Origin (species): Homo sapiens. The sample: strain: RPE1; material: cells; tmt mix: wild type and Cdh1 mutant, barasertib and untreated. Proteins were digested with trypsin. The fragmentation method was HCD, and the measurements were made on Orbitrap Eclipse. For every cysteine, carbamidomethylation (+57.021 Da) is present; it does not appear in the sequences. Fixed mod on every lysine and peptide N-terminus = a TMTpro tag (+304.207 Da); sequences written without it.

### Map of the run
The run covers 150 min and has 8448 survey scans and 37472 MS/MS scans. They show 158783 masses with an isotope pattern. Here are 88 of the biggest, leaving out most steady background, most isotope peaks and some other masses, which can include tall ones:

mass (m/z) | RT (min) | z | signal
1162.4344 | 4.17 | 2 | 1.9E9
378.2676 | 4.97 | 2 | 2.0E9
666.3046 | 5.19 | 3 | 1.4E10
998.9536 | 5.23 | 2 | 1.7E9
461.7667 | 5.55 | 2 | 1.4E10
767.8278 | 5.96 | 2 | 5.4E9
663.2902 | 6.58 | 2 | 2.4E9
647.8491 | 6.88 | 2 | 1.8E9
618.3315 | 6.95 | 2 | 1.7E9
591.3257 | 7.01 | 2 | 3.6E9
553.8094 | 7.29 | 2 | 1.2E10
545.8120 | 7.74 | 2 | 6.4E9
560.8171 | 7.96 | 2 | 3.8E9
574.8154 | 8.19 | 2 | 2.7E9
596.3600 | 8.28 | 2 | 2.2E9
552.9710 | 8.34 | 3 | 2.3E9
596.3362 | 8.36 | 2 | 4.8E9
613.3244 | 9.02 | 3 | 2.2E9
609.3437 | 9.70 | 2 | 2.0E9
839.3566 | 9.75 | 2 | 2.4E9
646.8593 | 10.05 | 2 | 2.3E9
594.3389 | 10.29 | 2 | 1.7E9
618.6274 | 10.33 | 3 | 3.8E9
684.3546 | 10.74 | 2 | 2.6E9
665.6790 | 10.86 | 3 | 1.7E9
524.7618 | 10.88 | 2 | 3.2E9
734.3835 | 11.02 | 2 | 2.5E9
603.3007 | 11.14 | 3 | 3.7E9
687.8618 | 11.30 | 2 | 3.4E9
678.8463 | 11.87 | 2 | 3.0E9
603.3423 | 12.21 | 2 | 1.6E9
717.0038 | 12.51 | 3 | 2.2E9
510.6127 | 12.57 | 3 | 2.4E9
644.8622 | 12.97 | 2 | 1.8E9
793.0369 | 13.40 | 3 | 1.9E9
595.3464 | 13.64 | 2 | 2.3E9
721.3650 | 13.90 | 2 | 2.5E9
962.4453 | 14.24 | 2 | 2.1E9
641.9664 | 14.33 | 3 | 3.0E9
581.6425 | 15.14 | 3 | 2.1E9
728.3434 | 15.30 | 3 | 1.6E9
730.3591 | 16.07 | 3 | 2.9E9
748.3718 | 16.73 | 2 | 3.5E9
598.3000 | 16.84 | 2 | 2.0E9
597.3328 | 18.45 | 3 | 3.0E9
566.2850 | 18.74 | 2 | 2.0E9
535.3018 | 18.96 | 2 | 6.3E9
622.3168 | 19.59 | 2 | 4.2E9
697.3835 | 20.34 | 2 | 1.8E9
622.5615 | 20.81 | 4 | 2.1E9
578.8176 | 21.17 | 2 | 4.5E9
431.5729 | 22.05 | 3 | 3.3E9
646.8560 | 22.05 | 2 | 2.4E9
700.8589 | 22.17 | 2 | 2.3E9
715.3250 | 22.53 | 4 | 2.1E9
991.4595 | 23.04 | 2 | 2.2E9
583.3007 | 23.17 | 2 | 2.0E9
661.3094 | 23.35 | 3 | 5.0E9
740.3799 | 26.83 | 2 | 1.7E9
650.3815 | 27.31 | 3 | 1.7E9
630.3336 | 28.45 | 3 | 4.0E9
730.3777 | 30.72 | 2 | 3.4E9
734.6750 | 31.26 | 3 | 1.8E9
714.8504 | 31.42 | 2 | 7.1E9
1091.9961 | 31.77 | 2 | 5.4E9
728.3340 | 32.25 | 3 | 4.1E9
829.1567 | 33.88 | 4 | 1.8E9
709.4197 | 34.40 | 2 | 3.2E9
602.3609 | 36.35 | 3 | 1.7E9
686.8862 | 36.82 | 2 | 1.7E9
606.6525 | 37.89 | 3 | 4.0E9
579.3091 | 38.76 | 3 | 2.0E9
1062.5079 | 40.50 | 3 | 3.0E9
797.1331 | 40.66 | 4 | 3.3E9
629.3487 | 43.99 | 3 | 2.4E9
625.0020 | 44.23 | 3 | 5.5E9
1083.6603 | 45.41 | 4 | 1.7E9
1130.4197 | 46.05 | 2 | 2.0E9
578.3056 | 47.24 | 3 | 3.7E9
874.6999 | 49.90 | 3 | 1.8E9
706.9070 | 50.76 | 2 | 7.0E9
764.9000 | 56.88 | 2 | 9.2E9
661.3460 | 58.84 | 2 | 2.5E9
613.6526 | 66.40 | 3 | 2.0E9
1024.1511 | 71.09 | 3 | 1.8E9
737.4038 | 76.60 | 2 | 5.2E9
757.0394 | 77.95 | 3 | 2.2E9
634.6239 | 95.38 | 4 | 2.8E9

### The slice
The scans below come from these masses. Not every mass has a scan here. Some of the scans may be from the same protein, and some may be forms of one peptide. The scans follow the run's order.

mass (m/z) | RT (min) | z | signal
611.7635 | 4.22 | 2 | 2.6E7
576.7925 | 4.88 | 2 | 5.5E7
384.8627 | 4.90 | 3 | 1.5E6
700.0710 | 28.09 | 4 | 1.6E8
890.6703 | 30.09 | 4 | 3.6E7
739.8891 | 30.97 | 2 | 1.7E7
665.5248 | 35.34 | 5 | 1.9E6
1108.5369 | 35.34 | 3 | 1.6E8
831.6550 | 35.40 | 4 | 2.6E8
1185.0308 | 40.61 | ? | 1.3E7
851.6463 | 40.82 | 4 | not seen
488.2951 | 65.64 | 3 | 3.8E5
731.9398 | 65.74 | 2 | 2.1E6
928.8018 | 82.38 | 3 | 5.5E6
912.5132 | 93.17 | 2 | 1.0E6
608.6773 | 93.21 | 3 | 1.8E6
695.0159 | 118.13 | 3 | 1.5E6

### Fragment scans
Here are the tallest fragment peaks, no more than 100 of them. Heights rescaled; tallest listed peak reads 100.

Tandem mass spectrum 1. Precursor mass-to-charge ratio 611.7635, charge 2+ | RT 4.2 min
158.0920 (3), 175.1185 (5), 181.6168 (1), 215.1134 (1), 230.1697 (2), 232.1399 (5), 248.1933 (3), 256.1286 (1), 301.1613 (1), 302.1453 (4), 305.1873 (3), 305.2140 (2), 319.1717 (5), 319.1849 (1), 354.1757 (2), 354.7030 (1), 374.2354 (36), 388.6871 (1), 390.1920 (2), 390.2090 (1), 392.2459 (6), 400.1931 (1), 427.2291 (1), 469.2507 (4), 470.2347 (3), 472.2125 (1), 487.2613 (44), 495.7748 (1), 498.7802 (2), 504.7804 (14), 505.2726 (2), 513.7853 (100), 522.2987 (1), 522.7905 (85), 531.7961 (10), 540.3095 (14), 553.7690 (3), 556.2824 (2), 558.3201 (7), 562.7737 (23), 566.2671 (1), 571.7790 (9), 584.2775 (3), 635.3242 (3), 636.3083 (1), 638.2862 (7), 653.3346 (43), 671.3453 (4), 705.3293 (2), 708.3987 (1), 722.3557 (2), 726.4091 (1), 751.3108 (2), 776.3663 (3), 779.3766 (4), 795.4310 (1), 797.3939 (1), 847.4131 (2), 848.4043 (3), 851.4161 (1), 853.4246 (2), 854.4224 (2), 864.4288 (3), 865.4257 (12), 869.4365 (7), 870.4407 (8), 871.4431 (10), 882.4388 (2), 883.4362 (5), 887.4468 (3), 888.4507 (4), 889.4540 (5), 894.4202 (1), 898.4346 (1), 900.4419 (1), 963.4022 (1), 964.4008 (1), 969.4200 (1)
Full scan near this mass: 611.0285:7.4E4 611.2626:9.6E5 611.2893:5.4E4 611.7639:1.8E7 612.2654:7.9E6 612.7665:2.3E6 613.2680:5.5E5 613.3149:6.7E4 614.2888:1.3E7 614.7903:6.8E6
Peaks accounted for: 158.0920 [y1-NH3]; 175.1185 [y1]; 215.1134 [y2-NH3]; 232.1399 [y2]; 256.1286 [int. PAS]; 301.1613 [y3-H2O]; 302.1453 [y3-NH3]; 305.2140 [whole tag]; 319.1717 [y3]; 390.2090 [y4]; 469.2507 [y5-H2O]; 470.2347 [y5-NH3]; 472.2125 [b1]; 487.2613 [y5]; 556.2824 [y6-H3PO4]; 562.7737 [precursor-H3PO4(2+)]; 638.2862 [b3-H3PO4]; 653.3346 [y7-H3PO4]; 751.3108 [y7]
Sequence: S[Phospho]PS[Phospho]PASGR (confidence 0.99)

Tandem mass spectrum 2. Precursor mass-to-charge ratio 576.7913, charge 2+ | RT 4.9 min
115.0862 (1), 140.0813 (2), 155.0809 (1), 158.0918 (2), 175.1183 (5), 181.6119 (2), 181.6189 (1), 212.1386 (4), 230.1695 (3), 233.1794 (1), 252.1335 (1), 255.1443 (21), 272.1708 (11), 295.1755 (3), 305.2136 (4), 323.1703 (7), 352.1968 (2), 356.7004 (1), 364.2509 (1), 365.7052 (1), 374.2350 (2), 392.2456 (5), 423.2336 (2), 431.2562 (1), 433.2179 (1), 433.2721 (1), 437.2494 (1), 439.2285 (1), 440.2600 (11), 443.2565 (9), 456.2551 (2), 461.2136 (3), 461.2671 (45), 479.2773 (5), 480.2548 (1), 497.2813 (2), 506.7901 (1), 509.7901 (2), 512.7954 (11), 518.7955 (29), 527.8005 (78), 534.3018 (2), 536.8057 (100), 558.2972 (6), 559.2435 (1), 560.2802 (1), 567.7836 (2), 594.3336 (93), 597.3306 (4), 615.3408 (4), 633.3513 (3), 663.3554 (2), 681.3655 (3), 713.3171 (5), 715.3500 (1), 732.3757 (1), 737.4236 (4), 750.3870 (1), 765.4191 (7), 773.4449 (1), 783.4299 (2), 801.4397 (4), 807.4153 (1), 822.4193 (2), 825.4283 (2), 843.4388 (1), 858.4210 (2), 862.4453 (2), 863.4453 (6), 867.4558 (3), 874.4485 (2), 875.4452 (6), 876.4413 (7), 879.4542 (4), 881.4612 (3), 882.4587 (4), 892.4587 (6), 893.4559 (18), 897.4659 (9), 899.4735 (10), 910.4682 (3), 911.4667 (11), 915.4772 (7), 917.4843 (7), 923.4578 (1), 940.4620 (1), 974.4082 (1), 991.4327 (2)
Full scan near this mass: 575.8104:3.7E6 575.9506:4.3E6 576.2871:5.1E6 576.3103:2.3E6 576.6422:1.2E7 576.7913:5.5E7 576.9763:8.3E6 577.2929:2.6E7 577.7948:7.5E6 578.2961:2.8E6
Peaks accounted for: 155.0809 [int. PG]; 158.0918 [y1-NH3]; 175.1183 [y1]; 252.1335 [int. PGP]; 255.1443 [y2-NH3]; 272.1708 [y2]; 305.2136 [whole tag]; 323.1703 [int. PGPA]; 364.2509 [a1]; 392.2456 [b1]; 423.2336 [y4-NH3]; 440.2600 [y4]; 461.2671 [b2-H3PO4]; 480.2548 [y5-NH3]; 497.2813 [y5]; 527.8005 [precursor-H3PO4(2+)]; 559.2435 [b2]; 567.7836 [precursor-H2O(2+)]; 594.3336 [y6]; 615.3408 [b4-H3PO4]; 663.3554 [y7-H3PO4]; 713.3171 [b4]; 783.4299 [b6-H3PO4]
Sequence: SS[Phospho]PGPAPR (confidence 0.95)

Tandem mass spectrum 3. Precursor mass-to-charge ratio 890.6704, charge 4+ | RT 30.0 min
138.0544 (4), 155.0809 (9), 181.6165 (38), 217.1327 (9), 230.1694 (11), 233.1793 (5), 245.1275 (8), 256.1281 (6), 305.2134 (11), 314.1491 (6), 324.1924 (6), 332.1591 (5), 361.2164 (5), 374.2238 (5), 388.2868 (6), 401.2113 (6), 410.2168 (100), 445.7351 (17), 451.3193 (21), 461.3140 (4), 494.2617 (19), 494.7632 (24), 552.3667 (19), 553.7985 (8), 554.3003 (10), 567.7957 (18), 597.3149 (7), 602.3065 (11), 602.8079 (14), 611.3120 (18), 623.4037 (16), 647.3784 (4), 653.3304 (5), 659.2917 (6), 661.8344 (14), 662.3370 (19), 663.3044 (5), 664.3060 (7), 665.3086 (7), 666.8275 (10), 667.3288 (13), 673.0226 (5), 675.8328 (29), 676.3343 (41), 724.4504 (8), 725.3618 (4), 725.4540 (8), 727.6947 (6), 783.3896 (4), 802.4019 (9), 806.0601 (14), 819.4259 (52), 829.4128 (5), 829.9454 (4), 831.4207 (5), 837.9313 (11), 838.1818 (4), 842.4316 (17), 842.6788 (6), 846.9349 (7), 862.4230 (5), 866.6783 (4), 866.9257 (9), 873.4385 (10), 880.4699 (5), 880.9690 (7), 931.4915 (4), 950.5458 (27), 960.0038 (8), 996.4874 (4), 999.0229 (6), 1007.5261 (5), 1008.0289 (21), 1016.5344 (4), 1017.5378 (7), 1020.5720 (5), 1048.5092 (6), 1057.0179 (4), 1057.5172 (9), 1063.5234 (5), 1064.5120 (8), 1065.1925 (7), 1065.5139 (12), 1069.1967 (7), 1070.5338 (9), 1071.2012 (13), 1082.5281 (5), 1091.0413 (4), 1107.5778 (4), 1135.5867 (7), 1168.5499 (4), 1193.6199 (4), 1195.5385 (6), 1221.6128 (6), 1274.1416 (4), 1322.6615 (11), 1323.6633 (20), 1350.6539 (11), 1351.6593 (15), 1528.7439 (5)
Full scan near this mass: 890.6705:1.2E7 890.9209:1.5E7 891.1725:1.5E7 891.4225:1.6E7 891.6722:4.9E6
Peaks accounted for: 155.0809 [int. PG]; 217.1327 [int. PF-CO]; 245.1275 [int. PF]; 256.1281 [int. PGT]; 305.2134 [whole tag]; 314.1491 [int. PFS-H2O]; 324.1924 [b3(2+)]; 332.1591 [int. PFS]; 401.2113 [b5-H2O(2+)]; 410.2168 [b5(2+)]; 445.7351 [b6(2+)]; 451.3193 [y1]; 461.3140 [b1]; 494.2617 [b7(2+)]; 552.3667 [y2]; 567.7957 [b8(2+)]; 602.3065 [b9-H2O(2+)]; 602.8079 [b9-H2O(2+)+i]; 611.3120 [b9(2+)]; 623.4037 [y3]; 647.3784 [b3]; 666.8275 [b10-H2O(2+)]; 667.3288 [b10-H2O(2+)+i]; 675.8328 [b10(2+)]; 676.3343 [b10(2+)+i]; 724.4504 [y4]; 802.4019 [b5-NH3]; 819.4259 [b5]; 873.4385 [b6-NH3]; 950.5458 [y6]; 1193.6199 [a9]; 1221.6128 [b9]; 1322.6615 [a10]; 1350.6539 [b10]; 1351.6593 [b10+i]
Sequence: RGEGDAPFSEPGTTSTQRPS[Phospho]S[Phospho]PETATK (confidence 0.20); else RGEGDAPFSEPGTTS[Phospho]TQRPSS[Phospho]PETATK (confidence 0.20); else RGEGDAPFSEPGTTST[Phospho]QRPSS[Phospho]PETATK (confidence 0.10); else RGEGDAPFSEPGTT[Phospho]STQRPSS[Phospho]PETATK (confidence 0.10)

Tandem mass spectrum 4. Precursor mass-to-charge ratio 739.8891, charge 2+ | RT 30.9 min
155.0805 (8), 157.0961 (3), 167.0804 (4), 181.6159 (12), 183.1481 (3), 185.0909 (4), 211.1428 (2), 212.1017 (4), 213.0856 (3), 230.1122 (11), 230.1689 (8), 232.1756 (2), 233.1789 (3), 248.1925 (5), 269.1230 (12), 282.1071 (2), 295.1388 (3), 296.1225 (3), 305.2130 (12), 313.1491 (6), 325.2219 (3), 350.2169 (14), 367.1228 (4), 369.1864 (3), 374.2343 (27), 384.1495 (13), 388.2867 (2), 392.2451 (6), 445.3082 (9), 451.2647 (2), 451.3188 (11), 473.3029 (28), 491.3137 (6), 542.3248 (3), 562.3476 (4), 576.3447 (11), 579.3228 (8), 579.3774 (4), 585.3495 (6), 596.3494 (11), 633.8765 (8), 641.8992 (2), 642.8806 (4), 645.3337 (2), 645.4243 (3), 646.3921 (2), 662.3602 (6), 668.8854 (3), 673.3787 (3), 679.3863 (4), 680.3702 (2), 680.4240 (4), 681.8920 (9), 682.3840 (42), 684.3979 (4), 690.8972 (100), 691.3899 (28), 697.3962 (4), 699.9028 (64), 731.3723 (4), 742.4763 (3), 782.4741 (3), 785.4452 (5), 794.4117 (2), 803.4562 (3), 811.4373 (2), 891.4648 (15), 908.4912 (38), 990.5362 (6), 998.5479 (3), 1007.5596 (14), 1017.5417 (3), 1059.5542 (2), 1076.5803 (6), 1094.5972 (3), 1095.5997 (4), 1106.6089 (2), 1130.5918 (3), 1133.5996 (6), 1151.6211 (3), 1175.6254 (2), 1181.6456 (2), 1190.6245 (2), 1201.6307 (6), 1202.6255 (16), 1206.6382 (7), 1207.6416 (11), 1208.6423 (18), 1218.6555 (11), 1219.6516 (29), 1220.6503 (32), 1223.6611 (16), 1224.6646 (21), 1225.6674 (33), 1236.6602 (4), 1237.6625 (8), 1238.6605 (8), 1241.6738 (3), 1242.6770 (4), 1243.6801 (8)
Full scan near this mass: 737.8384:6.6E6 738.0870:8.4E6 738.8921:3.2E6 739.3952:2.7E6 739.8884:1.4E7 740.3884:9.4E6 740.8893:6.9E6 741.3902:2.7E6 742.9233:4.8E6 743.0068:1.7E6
Peaks accounted for: 212.1017 [y2-H2O]; 213.0856 [y2-NH3]; 230.1122 [y2]; 295.1388 [int. PNT-H2O]; 305.2130 [whole tag]; 313.1491 [int. PNT]; 369.1864 [y3-NH3]; 473.3029 [b2-H3PO4]; 576.3447 [b8-H3PO4(2+)]; 579.3228 [y5-NH3]; 596.3494 [y5]; 679.3863 [y6-H2O]; 680.3702 [y6-NH3]; 684.3979 [b4-H3PO4]; 690.8972 [precursor-H3PO4(2+)]; 697.3962 [y6]; 731.3723 [precursor-NH3(2+)]; 785.4452 [b5-H3PO4]; 794.4117 [y7-NH3]; 811.4373 [y7]; 891.4648 [y8-NH3]; 908.4912 [y8]; 990.5362 [y9-NH3]; 1007.5596 [y9]
Sequence: S[Phospho]VPNTPLRPN (confidence 0.99)

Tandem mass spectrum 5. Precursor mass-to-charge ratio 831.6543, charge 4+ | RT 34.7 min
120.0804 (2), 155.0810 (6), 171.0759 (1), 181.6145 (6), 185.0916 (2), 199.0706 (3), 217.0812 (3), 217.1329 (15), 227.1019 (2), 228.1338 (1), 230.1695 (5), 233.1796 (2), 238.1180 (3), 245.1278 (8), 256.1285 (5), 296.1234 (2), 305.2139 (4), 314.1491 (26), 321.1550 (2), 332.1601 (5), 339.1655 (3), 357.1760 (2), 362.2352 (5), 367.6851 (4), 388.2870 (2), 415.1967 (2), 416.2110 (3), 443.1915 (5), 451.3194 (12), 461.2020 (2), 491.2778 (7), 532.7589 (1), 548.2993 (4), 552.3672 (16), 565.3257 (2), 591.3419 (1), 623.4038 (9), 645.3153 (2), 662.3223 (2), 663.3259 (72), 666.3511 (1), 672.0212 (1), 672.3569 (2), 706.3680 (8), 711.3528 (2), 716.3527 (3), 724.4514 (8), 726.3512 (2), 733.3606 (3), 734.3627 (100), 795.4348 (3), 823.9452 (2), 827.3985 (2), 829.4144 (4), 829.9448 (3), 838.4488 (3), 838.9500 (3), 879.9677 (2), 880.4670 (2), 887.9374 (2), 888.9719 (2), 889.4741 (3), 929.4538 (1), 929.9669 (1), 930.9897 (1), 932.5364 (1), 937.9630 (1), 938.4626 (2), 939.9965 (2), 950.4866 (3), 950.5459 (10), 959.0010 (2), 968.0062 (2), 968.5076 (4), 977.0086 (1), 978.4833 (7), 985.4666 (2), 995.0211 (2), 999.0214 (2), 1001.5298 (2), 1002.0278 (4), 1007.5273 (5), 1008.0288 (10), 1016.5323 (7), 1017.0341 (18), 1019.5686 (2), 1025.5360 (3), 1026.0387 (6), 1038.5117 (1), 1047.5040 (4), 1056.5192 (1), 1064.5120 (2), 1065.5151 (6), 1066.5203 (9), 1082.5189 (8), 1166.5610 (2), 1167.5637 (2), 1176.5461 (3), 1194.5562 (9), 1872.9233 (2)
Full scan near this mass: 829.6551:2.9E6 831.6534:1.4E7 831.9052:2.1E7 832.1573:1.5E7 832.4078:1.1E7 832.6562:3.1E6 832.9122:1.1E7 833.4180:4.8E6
Peaks accounted for: 120.0804 [imm. F]; 155.0810 [int. PG]; 185.0916 [int. PS]; 199.0706 [int. SE-H2O]; 217.0812 [int. SE]; 217.1329 [int. PF-CO]; 227.1019 [int. EP]; 238.1180 [int. PGT-H2O]; 245.1278 [int. PF]; 256.1285 [int. PGT]; 305.2139 [whole tag]; 314.1491 [int. PFS-H2O]; 332.1601 [int. PFS]; 357.1760 [int. PGTT]; 362.2352 [b1]; 451.3194 [y1]; 461.2020 [int. PFSE]; 491.2778 [b2]; 548.2993 [b3]; 552.3672 [y2]; 623.4038 [y3]; 645.3153 [b4-H2O]; 663.3259 [b4]; 706.3680 [a5]; 716.3527 [b5-H2O]; 724.4514 [y4]; 734.3627 [b5]; 827.3985 [precursor-NH3(4+)]; 838.4488 [y13-H3PO4(2+)]; 838.9500 [y13-H3PO4(2+)+i]; 888.9719 [y14-H3PO4(2+)]; 889.4741 [y14-H3PO4(2+)+i]; 929.4538 [y14-NH3(2+)]; 932.5364 [y6-H2O]; 937.9630 [y14(2+)]; 938.4626 [y14(2+)+i]; 950.4866 [a7]; 950.5459 [y6]; 968.0062 [y16-H3PO4(2+)]; 968.5076 [y16-H3PO4(2+)+i]; 978.4833 [b7]; 1016.5323 [y17-H3PO4(2+)]; 1019.5686 [y7-H3PO4]; 1047.5040 [b8-H2O]; 1056.5192 [y17-H2O(2+)]; 1065.5151 [b8]; 1166.5610 [a9]; 1167.5637 [a9+i]; 1176.5461 [b9-H2O]; 1194.5562 [b9]
Sequence: GEGDAPFSEPGTTSTQRPSS[Phospho]PETATK (confidence 0.75); else GEGDAPFSEPGTTSTQRPS[Phospho]SPETATK (confidence 0.10); else GEGDAPFSEPGTTS[Phospho]TQRPSSPETATK (confidence 0.10); else GEGDAPFSEPGTTST[Phospho]QRPSSPETATK (confidence 0.05)

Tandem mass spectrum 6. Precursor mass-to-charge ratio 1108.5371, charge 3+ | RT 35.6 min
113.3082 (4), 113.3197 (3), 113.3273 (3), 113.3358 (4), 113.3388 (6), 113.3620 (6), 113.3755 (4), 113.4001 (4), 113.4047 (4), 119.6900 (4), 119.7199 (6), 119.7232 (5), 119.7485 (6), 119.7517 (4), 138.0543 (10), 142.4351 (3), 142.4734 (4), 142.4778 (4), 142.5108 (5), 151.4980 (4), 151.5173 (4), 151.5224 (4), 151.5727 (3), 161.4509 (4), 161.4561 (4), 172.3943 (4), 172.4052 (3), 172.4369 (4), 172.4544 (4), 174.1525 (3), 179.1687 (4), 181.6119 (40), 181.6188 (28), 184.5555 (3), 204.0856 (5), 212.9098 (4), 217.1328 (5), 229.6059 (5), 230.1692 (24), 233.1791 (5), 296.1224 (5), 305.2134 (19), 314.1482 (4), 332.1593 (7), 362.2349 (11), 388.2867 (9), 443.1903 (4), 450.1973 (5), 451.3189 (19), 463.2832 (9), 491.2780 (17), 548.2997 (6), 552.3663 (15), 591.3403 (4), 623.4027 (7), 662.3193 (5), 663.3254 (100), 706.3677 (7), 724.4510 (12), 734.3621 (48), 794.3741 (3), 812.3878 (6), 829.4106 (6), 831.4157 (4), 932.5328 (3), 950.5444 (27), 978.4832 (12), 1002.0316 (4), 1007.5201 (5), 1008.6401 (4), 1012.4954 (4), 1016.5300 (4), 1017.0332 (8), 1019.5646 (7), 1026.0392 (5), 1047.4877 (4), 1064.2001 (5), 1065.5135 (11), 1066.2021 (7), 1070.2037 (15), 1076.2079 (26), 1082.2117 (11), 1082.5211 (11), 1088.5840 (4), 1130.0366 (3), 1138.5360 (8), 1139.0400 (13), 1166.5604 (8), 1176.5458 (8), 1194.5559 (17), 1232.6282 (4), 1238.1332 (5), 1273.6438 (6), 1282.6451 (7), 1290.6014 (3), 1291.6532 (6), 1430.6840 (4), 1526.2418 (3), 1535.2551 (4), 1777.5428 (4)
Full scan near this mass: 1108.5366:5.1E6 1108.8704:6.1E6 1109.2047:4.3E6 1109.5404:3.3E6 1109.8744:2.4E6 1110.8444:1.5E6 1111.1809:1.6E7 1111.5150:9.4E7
Peaks accounted for: 305.2134 [whole tag]; 314.1482 [int. PFS-H2O]; 332.1593 [int. PFS]; 362.2349 [b1]; 451.3189 [y1]; 463.2832 [a2]; 491.2780 [b2]; 548.2997 [b3]; 552.3663 [y2]; 623.4027 [y3]; 663.3254 [b4]; 706.3677 [a5]; 724.4510 [y4]; 734.3621 [b5]; 831.4157 [b6]; 932.5328 [y6-H2O]; 950.5444 [y6]; 978.4832 [b7]; 1016.5300 [y17-H3PO4(2+)]; 1017.0332 [y17-H3PO4(2+)+i]; 1019.5646 [y7-H3PO4]; 1065.5135 [b8]; 1130.0366 [y18(2+)]; 1138.5360 [b20-H3PO4(2+)]; 1139.0400 [b20-H3PO4(2+)+i]; 1166.5604 [a9]; 1176.5458 [b9-H2O]; 1194.5559 [b9]
Sequence: GEGDAPFSEPGTTSTQRPSS[Phospho]PETATK (confidence 0.90)

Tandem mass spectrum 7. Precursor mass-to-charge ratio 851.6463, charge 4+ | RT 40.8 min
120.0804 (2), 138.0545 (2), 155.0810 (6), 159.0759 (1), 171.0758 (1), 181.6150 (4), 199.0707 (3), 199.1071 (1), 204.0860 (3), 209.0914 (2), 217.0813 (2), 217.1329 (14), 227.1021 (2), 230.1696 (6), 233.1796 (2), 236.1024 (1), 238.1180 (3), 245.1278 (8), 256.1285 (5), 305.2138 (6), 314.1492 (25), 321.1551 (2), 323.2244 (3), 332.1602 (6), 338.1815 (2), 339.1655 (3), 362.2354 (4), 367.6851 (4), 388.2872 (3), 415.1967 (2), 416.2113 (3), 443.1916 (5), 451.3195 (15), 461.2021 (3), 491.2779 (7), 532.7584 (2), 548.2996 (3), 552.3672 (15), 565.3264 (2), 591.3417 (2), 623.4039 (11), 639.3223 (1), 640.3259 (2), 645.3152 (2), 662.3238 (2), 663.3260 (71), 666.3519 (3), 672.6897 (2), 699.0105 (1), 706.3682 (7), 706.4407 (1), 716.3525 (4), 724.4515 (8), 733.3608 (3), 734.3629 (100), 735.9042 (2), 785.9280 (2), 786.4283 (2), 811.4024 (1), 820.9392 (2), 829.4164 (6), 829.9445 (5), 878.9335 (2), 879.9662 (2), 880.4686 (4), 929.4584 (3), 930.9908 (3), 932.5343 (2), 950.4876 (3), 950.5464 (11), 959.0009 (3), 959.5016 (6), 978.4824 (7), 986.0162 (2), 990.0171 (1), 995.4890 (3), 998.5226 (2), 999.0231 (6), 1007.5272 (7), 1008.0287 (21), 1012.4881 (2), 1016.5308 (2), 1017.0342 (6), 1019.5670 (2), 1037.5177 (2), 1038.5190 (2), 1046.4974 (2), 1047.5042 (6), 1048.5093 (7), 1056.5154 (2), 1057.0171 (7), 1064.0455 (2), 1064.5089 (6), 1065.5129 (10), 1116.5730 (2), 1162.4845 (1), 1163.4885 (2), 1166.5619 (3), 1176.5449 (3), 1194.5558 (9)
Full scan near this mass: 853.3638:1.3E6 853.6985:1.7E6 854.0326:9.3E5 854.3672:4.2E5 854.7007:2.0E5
Peaks accounted for: 120.0804 [imm. F]; 155.0810 [int. PG]; 159.0759 [int. GT]; 199.0707 [int. SE-H2O]; 199.1071 [int. EP-CO]; 209.0914 [int. EP-H2O]; 217.0813 [int. SE]; 217.1329 [int. PF-CO]; 227.1021 [int. EP]; 238.1180 [int. PGT-H2O]; 245.1278 [int. PF]; 256.1285 [int. PGT]; 305.2138 [whole tag]; 314.1492 [int. PFS-H2O]; 332.1602 [int. PFS]; 362.2354 [b1]; 451.3195 [y1]; 461.2021 [int. PFSE]; 491.2779 [b2]; 548.2996 [b3]; 552.3672 [y2]; 623.4039 [y3]; 645.3152 [b4-H2O]; 663.3260 [b4]; 706.3682 [a5]; 706.4407 [y4-H2O]; 716.3525 [b5-H2O]; 724.4515 [y4]; 734.3629 [b5]; 932.5343 [y6-H2O]; 950.4876 [a7]; 950.5464 [y6]; 978.4824 [b7]; 1019.5670 [y7-H3PO4]; 1037.5177 [a8]; 1038.5190 [a8+i]; 1047.5042 [b8-H2O]; 1048.5093 [b8-H2O+i]; 1056.5154 [y17-H3PO4(2+)]; 1065.5129 [b8]; 1166.5619 [a9]; 1176.5449 [b9-H2O]; 1194.5558 [b9]
Sequence: GEGDAPFSEPGTTSTQRPS[Phospho]S[Phospho]PETATK (confidence 0.25); else GEGDAPFSEPGTTS[Phospho]TQRPSS[Phospho]PETATK (confidence 0.20); else GEGDAPFSEPGTT[Phospho]STQRPSS[Phospho]PETATK (confidence 0.10); else GEGDAPFSEPGTTST[Phospho]QRPSS[Phospho]PETATK (confidence 0.10)

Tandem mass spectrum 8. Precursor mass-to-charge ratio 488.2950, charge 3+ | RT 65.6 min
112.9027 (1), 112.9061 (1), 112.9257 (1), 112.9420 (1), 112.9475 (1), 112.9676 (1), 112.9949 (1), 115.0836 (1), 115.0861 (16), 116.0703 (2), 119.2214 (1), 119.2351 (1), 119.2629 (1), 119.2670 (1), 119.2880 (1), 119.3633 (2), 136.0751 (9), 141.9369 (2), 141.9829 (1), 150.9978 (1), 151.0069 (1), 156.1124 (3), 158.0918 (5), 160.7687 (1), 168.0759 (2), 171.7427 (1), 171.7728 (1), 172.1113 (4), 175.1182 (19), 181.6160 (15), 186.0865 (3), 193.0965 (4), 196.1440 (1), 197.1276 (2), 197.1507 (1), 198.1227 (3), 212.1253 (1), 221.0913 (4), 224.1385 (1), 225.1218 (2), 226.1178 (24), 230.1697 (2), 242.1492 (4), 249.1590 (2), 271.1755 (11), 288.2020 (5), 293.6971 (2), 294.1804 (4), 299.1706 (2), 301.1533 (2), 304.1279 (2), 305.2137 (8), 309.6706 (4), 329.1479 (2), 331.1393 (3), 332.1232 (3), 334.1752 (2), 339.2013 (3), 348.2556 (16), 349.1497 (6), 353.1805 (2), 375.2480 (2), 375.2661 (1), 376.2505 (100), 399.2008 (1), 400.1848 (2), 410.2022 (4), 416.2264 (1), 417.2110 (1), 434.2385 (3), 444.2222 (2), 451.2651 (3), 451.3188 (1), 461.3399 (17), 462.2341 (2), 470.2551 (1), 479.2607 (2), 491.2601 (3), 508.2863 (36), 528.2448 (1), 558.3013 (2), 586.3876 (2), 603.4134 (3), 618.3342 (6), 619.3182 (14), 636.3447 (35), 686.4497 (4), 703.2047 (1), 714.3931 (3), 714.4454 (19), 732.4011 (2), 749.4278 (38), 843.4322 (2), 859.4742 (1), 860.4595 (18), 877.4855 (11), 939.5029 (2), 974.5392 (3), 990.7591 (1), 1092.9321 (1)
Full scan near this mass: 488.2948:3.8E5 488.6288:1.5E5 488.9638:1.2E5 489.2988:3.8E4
Peaks accounted for: 136.0751 [imm. Y]; 158.0918 [y1-NH3]; 175.1182 [y1]; 186.0865 [int. QG]; 193.0965 [int. GY-CO]; 198.1227 [int. PQ-CO]; 221.0913 [int. GY]; 226.1178 [int. PQ]; 242.1492 [int. QL]; 271.1755 [y2-NH3]; 288.2020 [y2]; 299.1706 [int. LQG]; 305.2137 [whole tag]; 334.1752 [int. GYL]; 339.2013 [int. IPQ]; 348.2556 [a1]; 349.1497 [int. QGY]; 376.2505 [b1]; 434.2385 [y3-NH3]; 451.2651 [y3]; 461.3399 [a2]; 462.2341 [int. LQGY]; 479.2607 [y8-NH3(2+)]; 491.2601 [y4-NH3]; 508.2863 [y4]; 586.3876 [b3]; 619.3182 [y5-NH3]; 636.3447 [y5]; 686.4497 [a4]; 714.4454 [b4]; 732.4011 [y6-NH3]; 749.4278 [y6]; 860.4595 [y7-NH3]; 877.4855 [y7]; 974.5392 [y8]
Sequence: AIPQLQGYLR (confidence 0.99)

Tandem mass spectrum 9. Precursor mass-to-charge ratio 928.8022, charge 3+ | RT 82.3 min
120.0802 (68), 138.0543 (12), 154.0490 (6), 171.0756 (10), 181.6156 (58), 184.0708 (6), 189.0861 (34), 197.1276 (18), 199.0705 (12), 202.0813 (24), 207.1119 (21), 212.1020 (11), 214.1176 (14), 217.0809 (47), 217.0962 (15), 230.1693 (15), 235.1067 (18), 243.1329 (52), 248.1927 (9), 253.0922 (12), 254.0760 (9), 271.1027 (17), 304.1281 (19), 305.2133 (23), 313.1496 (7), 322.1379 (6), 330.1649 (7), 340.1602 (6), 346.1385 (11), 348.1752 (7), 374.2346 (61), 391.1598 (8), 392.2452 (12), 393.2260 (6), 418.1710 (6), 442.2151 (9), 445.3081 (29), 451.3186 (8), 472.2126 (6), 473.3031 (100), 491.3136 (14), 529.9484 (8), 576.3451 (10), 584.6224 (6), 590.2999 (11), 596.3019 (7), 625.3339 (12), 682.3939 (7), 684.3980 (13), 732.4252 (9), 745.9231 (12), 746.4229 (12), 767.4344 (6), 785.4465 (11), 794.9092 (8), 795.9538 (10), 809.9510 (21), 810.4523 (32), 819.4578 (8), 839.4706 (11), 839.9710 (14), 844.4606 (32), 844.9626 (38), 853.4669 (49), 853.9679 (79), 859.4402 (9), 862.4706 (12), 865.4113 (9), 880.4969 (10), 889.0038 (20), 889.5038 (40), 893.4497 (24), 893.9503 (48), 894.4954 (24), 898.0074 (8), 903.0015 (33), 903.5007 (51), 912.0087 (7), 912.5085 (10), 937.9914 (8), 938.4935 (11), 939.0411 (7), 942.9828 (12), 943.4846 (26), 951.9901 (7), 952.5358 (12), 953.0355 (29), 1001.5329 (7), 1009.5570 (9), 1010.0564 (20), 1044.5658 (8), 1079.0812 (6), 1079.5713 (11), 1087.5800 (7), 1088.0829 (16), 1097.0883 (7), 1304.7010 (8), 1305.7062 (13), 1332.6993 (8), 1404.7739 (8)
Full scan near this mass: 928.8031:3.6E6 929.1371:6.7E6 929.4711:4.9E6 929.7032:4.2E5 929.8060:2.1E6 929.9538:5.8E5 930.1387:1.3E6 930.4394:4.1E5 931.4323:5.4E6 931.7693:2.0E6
Peaks accounted for: 120.0802 [imm. F]; 243.1329 [y2-H2O]; 304.1281 [int. SSF-H2O]; 305.2133 [whole tag]; 313.1496 [int. PNT]; 322.1379 [int. SSF]; 330.1649 [y3-H2O]; 340.1602 [int. PNQ]; 348.1752 [y3]; 472.2126 [b1]; 473.3031 [b2-H3PO4]; 576.3451 [b8-H3PO4(2+)]; 625.3339 [b8(2+)]; 684.3980 [b4-H3PO4]; 745.9231 [b11-H3PO4(2+)]; 746.4229 [b11-H3PO4(2+)+i]; 785.4465 [b5-H3PO4]; 794.9092 [b11(2+)]; 809.9510 [b12-H3PO4(2+)]; 810.4523 [b12-H3PO4(2+)+i]; 853.4669 [b13-H3PO4(2+)]; 853.9679 [b13-H3PO4(2+)+i]; 865.4113 [b5-H2O]; 893.4497 [b13-H2O(2+)]; 893.9503 [b13-NH3(2+)]; 903.0015 [b14-H3PO4(2+)]; 903.5007 [b14-H3PO4(2+)+i]; 942.9828 [b14-H2O(2+)]; 943.4846 [b14-NH3(2+)]; 951.9901 [b14(2+)]; 952.5358 [b15-H3PO4(2+)]; 1001.5329 [b15(2+)]; 1009.5570 [b16-H3PO4(2+)]; 1010.0564 [b16-H3PO4(2+)+i]
Sequence: S[Phospho]VPNTPLRPNQQSVVNSSFSEL (confidence 0.65); else SVPNT[Phospho]PLRPNQQSVVNSSFSEL (confidence 0.30)

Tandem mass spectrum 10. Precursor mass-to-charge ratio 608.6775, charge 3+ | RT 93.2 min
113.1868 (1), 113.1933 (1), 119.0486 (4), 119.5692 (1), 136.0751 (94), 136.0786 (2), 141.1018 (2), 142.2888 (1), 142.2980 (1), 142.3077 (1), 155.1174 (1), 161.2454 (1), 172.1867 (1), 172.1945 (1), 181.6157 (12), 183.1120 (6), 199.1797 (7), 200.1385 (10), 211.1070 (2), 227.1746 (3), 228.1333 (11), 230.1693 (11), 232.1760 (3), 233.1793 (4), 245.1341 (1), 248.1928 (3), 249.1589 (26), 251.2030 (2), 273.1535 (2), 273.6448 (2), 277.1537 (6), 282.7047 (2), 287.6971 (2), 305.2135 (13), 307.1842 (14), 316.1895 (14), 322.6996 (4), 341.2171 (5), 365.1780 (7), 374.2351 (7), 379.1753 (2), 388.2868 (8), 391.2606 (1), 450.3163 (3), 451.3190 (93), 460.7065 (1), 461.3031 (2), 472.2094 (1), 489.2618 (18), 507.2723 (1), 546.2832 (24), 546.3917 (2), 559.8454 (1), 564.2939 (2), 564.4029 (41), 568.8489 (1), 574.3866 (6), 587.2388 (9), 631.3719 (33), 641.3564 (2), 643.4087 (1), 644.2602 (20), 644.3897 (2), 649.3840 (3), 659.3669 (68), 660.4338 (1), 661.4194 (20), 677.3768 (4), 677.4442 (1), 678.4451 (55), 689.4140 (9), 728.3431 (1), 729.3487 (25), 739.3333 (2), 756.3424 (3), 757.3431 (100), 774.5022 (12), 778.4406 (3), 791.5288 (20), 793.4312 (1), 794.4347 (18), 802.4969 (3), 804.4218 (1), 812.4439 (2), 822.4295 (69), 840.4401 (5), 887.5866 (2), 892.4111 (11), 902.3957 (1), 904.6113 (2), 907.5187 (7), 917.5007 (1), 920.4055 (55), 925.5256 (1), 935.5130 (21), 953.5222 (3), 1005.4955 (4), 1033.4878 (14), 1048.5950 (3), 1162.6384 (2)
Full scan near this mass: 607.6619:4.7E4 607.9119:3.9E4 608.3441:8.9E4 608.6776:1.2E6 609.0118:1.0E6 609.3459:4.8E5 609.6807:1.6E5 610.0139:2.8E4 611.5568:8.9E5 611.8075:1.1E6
Peaks accounted for: 136.0751 [imm. Y]; 199.1797 [int. II-CO]; 200.1385 [int. IN-CO]; 227.1746 [int. II]; 228.1333 [int. IN]; 249.1589 [int. IY-CO]; 277.1537 [int. IY]; 282.7047 [y2(2+)]; 305.2135 [whole tag]; 341.2171 [int. IIN]; 451.3190 [y1]; 472.2094 [b1]; 489.2618 [b2-H3PO4]; 546.2832 [b3-H3PO4]; 546.3917 [y2-H2O]; 564.4029 [y2]; 587.2388 [b2]; 644.2602 [b3]; 659.3669 [b4-H3PO4]; 660.4338 [y3-H2O]; 661.4194 [y3-NH3]; 678.4451 [y3]; 729.3487 [a4]; 739.3333 [b4-H2O]; 757.3431 [b4]; 774.5022 [y4-NH3]; 791.5288 [y4]; 822.4295 [b5-H3PO4]; 887.5866 [y5-NH3]; 892.4111 [a5]; 902.3957 [b5-H2O]; 904.6113 [y5]; 920.4055 [b5]; 935.5130 [b6-H3PO4]; 1005.4955 [a6]; 1033.4878 [b6]; 1048.5950 [b7-H3PO4]; 1162.6384 [b8-H3PO4]
Sequence: S[Phospho]DGIYIINLK (confidence 0.99)

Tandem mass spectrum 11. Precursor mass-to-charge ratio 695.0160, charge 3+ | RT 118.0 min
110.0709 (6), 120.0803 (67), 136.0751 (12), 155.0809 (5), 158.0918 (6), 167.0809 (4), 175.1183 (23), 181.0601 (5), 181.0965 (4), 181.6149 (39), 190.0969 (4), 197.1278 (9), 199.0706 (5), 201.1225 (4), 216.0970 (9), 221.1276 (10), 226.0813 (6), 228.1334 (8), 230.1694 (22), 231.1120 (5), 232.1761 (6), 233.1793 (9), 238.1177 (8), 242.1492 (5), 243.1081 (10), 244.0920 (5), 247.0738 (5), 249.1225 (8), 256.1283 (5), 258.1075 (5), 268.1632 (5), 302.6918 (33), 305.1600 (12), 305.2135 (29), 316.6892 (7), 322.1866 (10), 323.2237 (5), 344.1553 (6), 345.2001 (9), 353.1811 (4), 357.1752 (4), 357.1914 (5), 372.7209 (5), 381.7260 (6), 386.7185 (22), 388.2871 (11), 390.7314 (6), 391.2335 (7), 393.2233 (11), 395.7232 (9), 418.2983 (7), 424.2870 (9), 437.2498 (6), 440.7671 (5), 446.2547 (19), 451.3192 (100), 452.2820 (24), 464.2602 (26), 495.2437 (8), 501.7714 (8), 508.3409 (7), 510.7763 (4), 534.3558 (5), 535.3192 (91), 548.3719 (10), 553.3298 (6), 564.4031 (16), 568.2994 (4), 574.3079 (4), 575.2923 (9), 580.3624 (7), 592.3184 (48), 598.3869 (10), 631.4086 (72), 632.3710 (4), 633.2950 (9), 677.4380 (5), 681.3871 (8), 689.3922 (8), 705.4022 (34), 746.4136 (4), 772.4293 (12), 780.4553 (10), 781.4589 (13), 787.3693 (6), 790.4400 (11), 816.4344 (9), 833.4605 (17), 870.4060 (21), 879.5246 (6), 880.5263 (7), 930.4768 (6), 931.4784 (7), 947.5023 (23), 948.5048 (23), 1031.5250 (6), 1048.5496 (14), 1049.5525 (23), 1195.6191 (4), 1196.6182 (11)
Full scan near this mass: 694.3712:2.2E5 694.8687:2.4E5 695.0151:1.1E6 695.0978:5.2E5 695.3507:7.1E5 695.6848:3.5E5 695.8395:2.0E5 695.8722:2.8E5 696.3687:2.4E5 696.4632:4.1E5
Peaks accounted for: 120.0803 [imm. F]; 158.0918 [y1-NH3]; 175.1183 [y1]; 238.1177 [int. PGT-H2O]; 256.1283 [int. PGT]; 305.1600 [y2-NH3]; 305.2135 [whole tag]; 322.1866 [y2]; 344.1553 [int. TNQ]; 393.2233 [y3]; 424.2870 [a1]; 452.2820 [b1]; 464.2602 [y4]; 535.3192 [b2-H3PO4]; 575.2923 [y5-NH3]; 592.3184 [y5]; 632.3710 [b3-H3PO4]; 633.2950 [b2]; 689.3922 [b4-H3PO4]; 705.4022 [y6]; 787.3693 [b4]; 790.4400 [b5-H3PO4]; 816.4344 [y7-NH3]; 833.4605 [y7]; 870.4060 [b5-H2O]; 930.4768 [y8-NH3]; 931.4784 [y8-NH3+i]; 947.5023 [y8]; 948.5048 [y8+i]; 1031.5250 [y9-NH3]; 1048.5496 [y9]; 1195.6191 [y10]
Sequence: FT[Phospho]PGTFTNQIQAAFR (confidence 0.99)

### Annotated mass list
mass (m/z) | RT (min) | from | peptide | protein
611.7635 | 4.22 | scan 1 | S[Phospho]PS[Phospho]PASGR | SRRM2
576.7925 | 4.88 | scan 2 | SS[Phospho]PGPAPR | TMEM245
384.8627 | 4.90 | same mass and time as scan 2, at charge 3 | SS[Phospho]PGPAPR | TMEM245
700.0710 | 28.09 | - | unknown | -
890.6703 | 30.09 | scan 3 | RGEGDAPFSEPGTTSTQRPS[Phospho]S[Phospho]PETATK (only a guess) | SRRM2, if the peptide is right
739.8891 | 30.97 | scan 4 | S[Phospho]VPNTPLRPN | TRIP11
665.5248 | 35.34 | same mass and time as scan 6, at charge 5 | GEGDAPFSEPGTTSTQRPSS[Phospho]PETATK | SRRM2
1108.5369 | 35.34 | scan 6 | GEGDAPFSEPGTTSTQRPSS[Phospho]PETATK | SRRM2
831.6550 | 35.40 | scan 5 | GEGDAPFSEPGTTSTQRPSS[Phospho]PETATK (site uncertain) | SRRM2
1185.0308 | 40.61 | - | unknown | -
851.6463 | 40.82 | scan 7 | GEGDAPFSEPGTTSTQRPS[Phospho]S[Phospho]PETATK (only a guess) | SRRM2, if the peptide is right
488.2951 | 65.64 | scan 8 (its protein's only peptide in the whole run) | AIPQLQGYLR | RPL6 (rests on one peptide)
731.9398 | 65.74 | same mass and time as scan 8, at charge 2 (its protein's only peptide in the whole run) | AIPQLQGYLR | RPL6 (rests on one peptide)
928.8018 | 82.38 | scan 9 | S[Phospho]VPNTPLRPNQQSVVNSSFSEL (site uncertain) | TRIP11
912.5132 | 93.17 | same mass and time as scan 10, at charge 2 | S[Phospho]DGIYIINLK | RPSA (or a close relative)
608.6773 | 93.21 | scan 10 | S[Phospho]DGIYIINLK | RPSA (or a close relative)
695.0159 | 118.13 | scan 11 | FT[Phospho]PGTFTNQIQAAFR | RPSA

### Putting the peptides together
- Scans 1, 5 and 6: 2 peptides of Serine/arginine repetitive matrix protein 2 (SRRM2, Q9UQ35). These scans cover residues 295-302 and 304-329 of its 2752 residues. Scans 3 and 7 may belong here too.
- Scans 4 and 9: 2 peptides of Thyroid receptor-interacting protein 11 (TRIP11, Q15643). These scans cover residues 1842-1863 of its 1979 residues.
- Scans 10 and 11: 2 peptides of Small ribosomal subunit protein uS2 (RPSA, P08865). These scans cover residues 43-52 and 103-117 of its 295 residues. 1 of the peptides could also come from a close relative.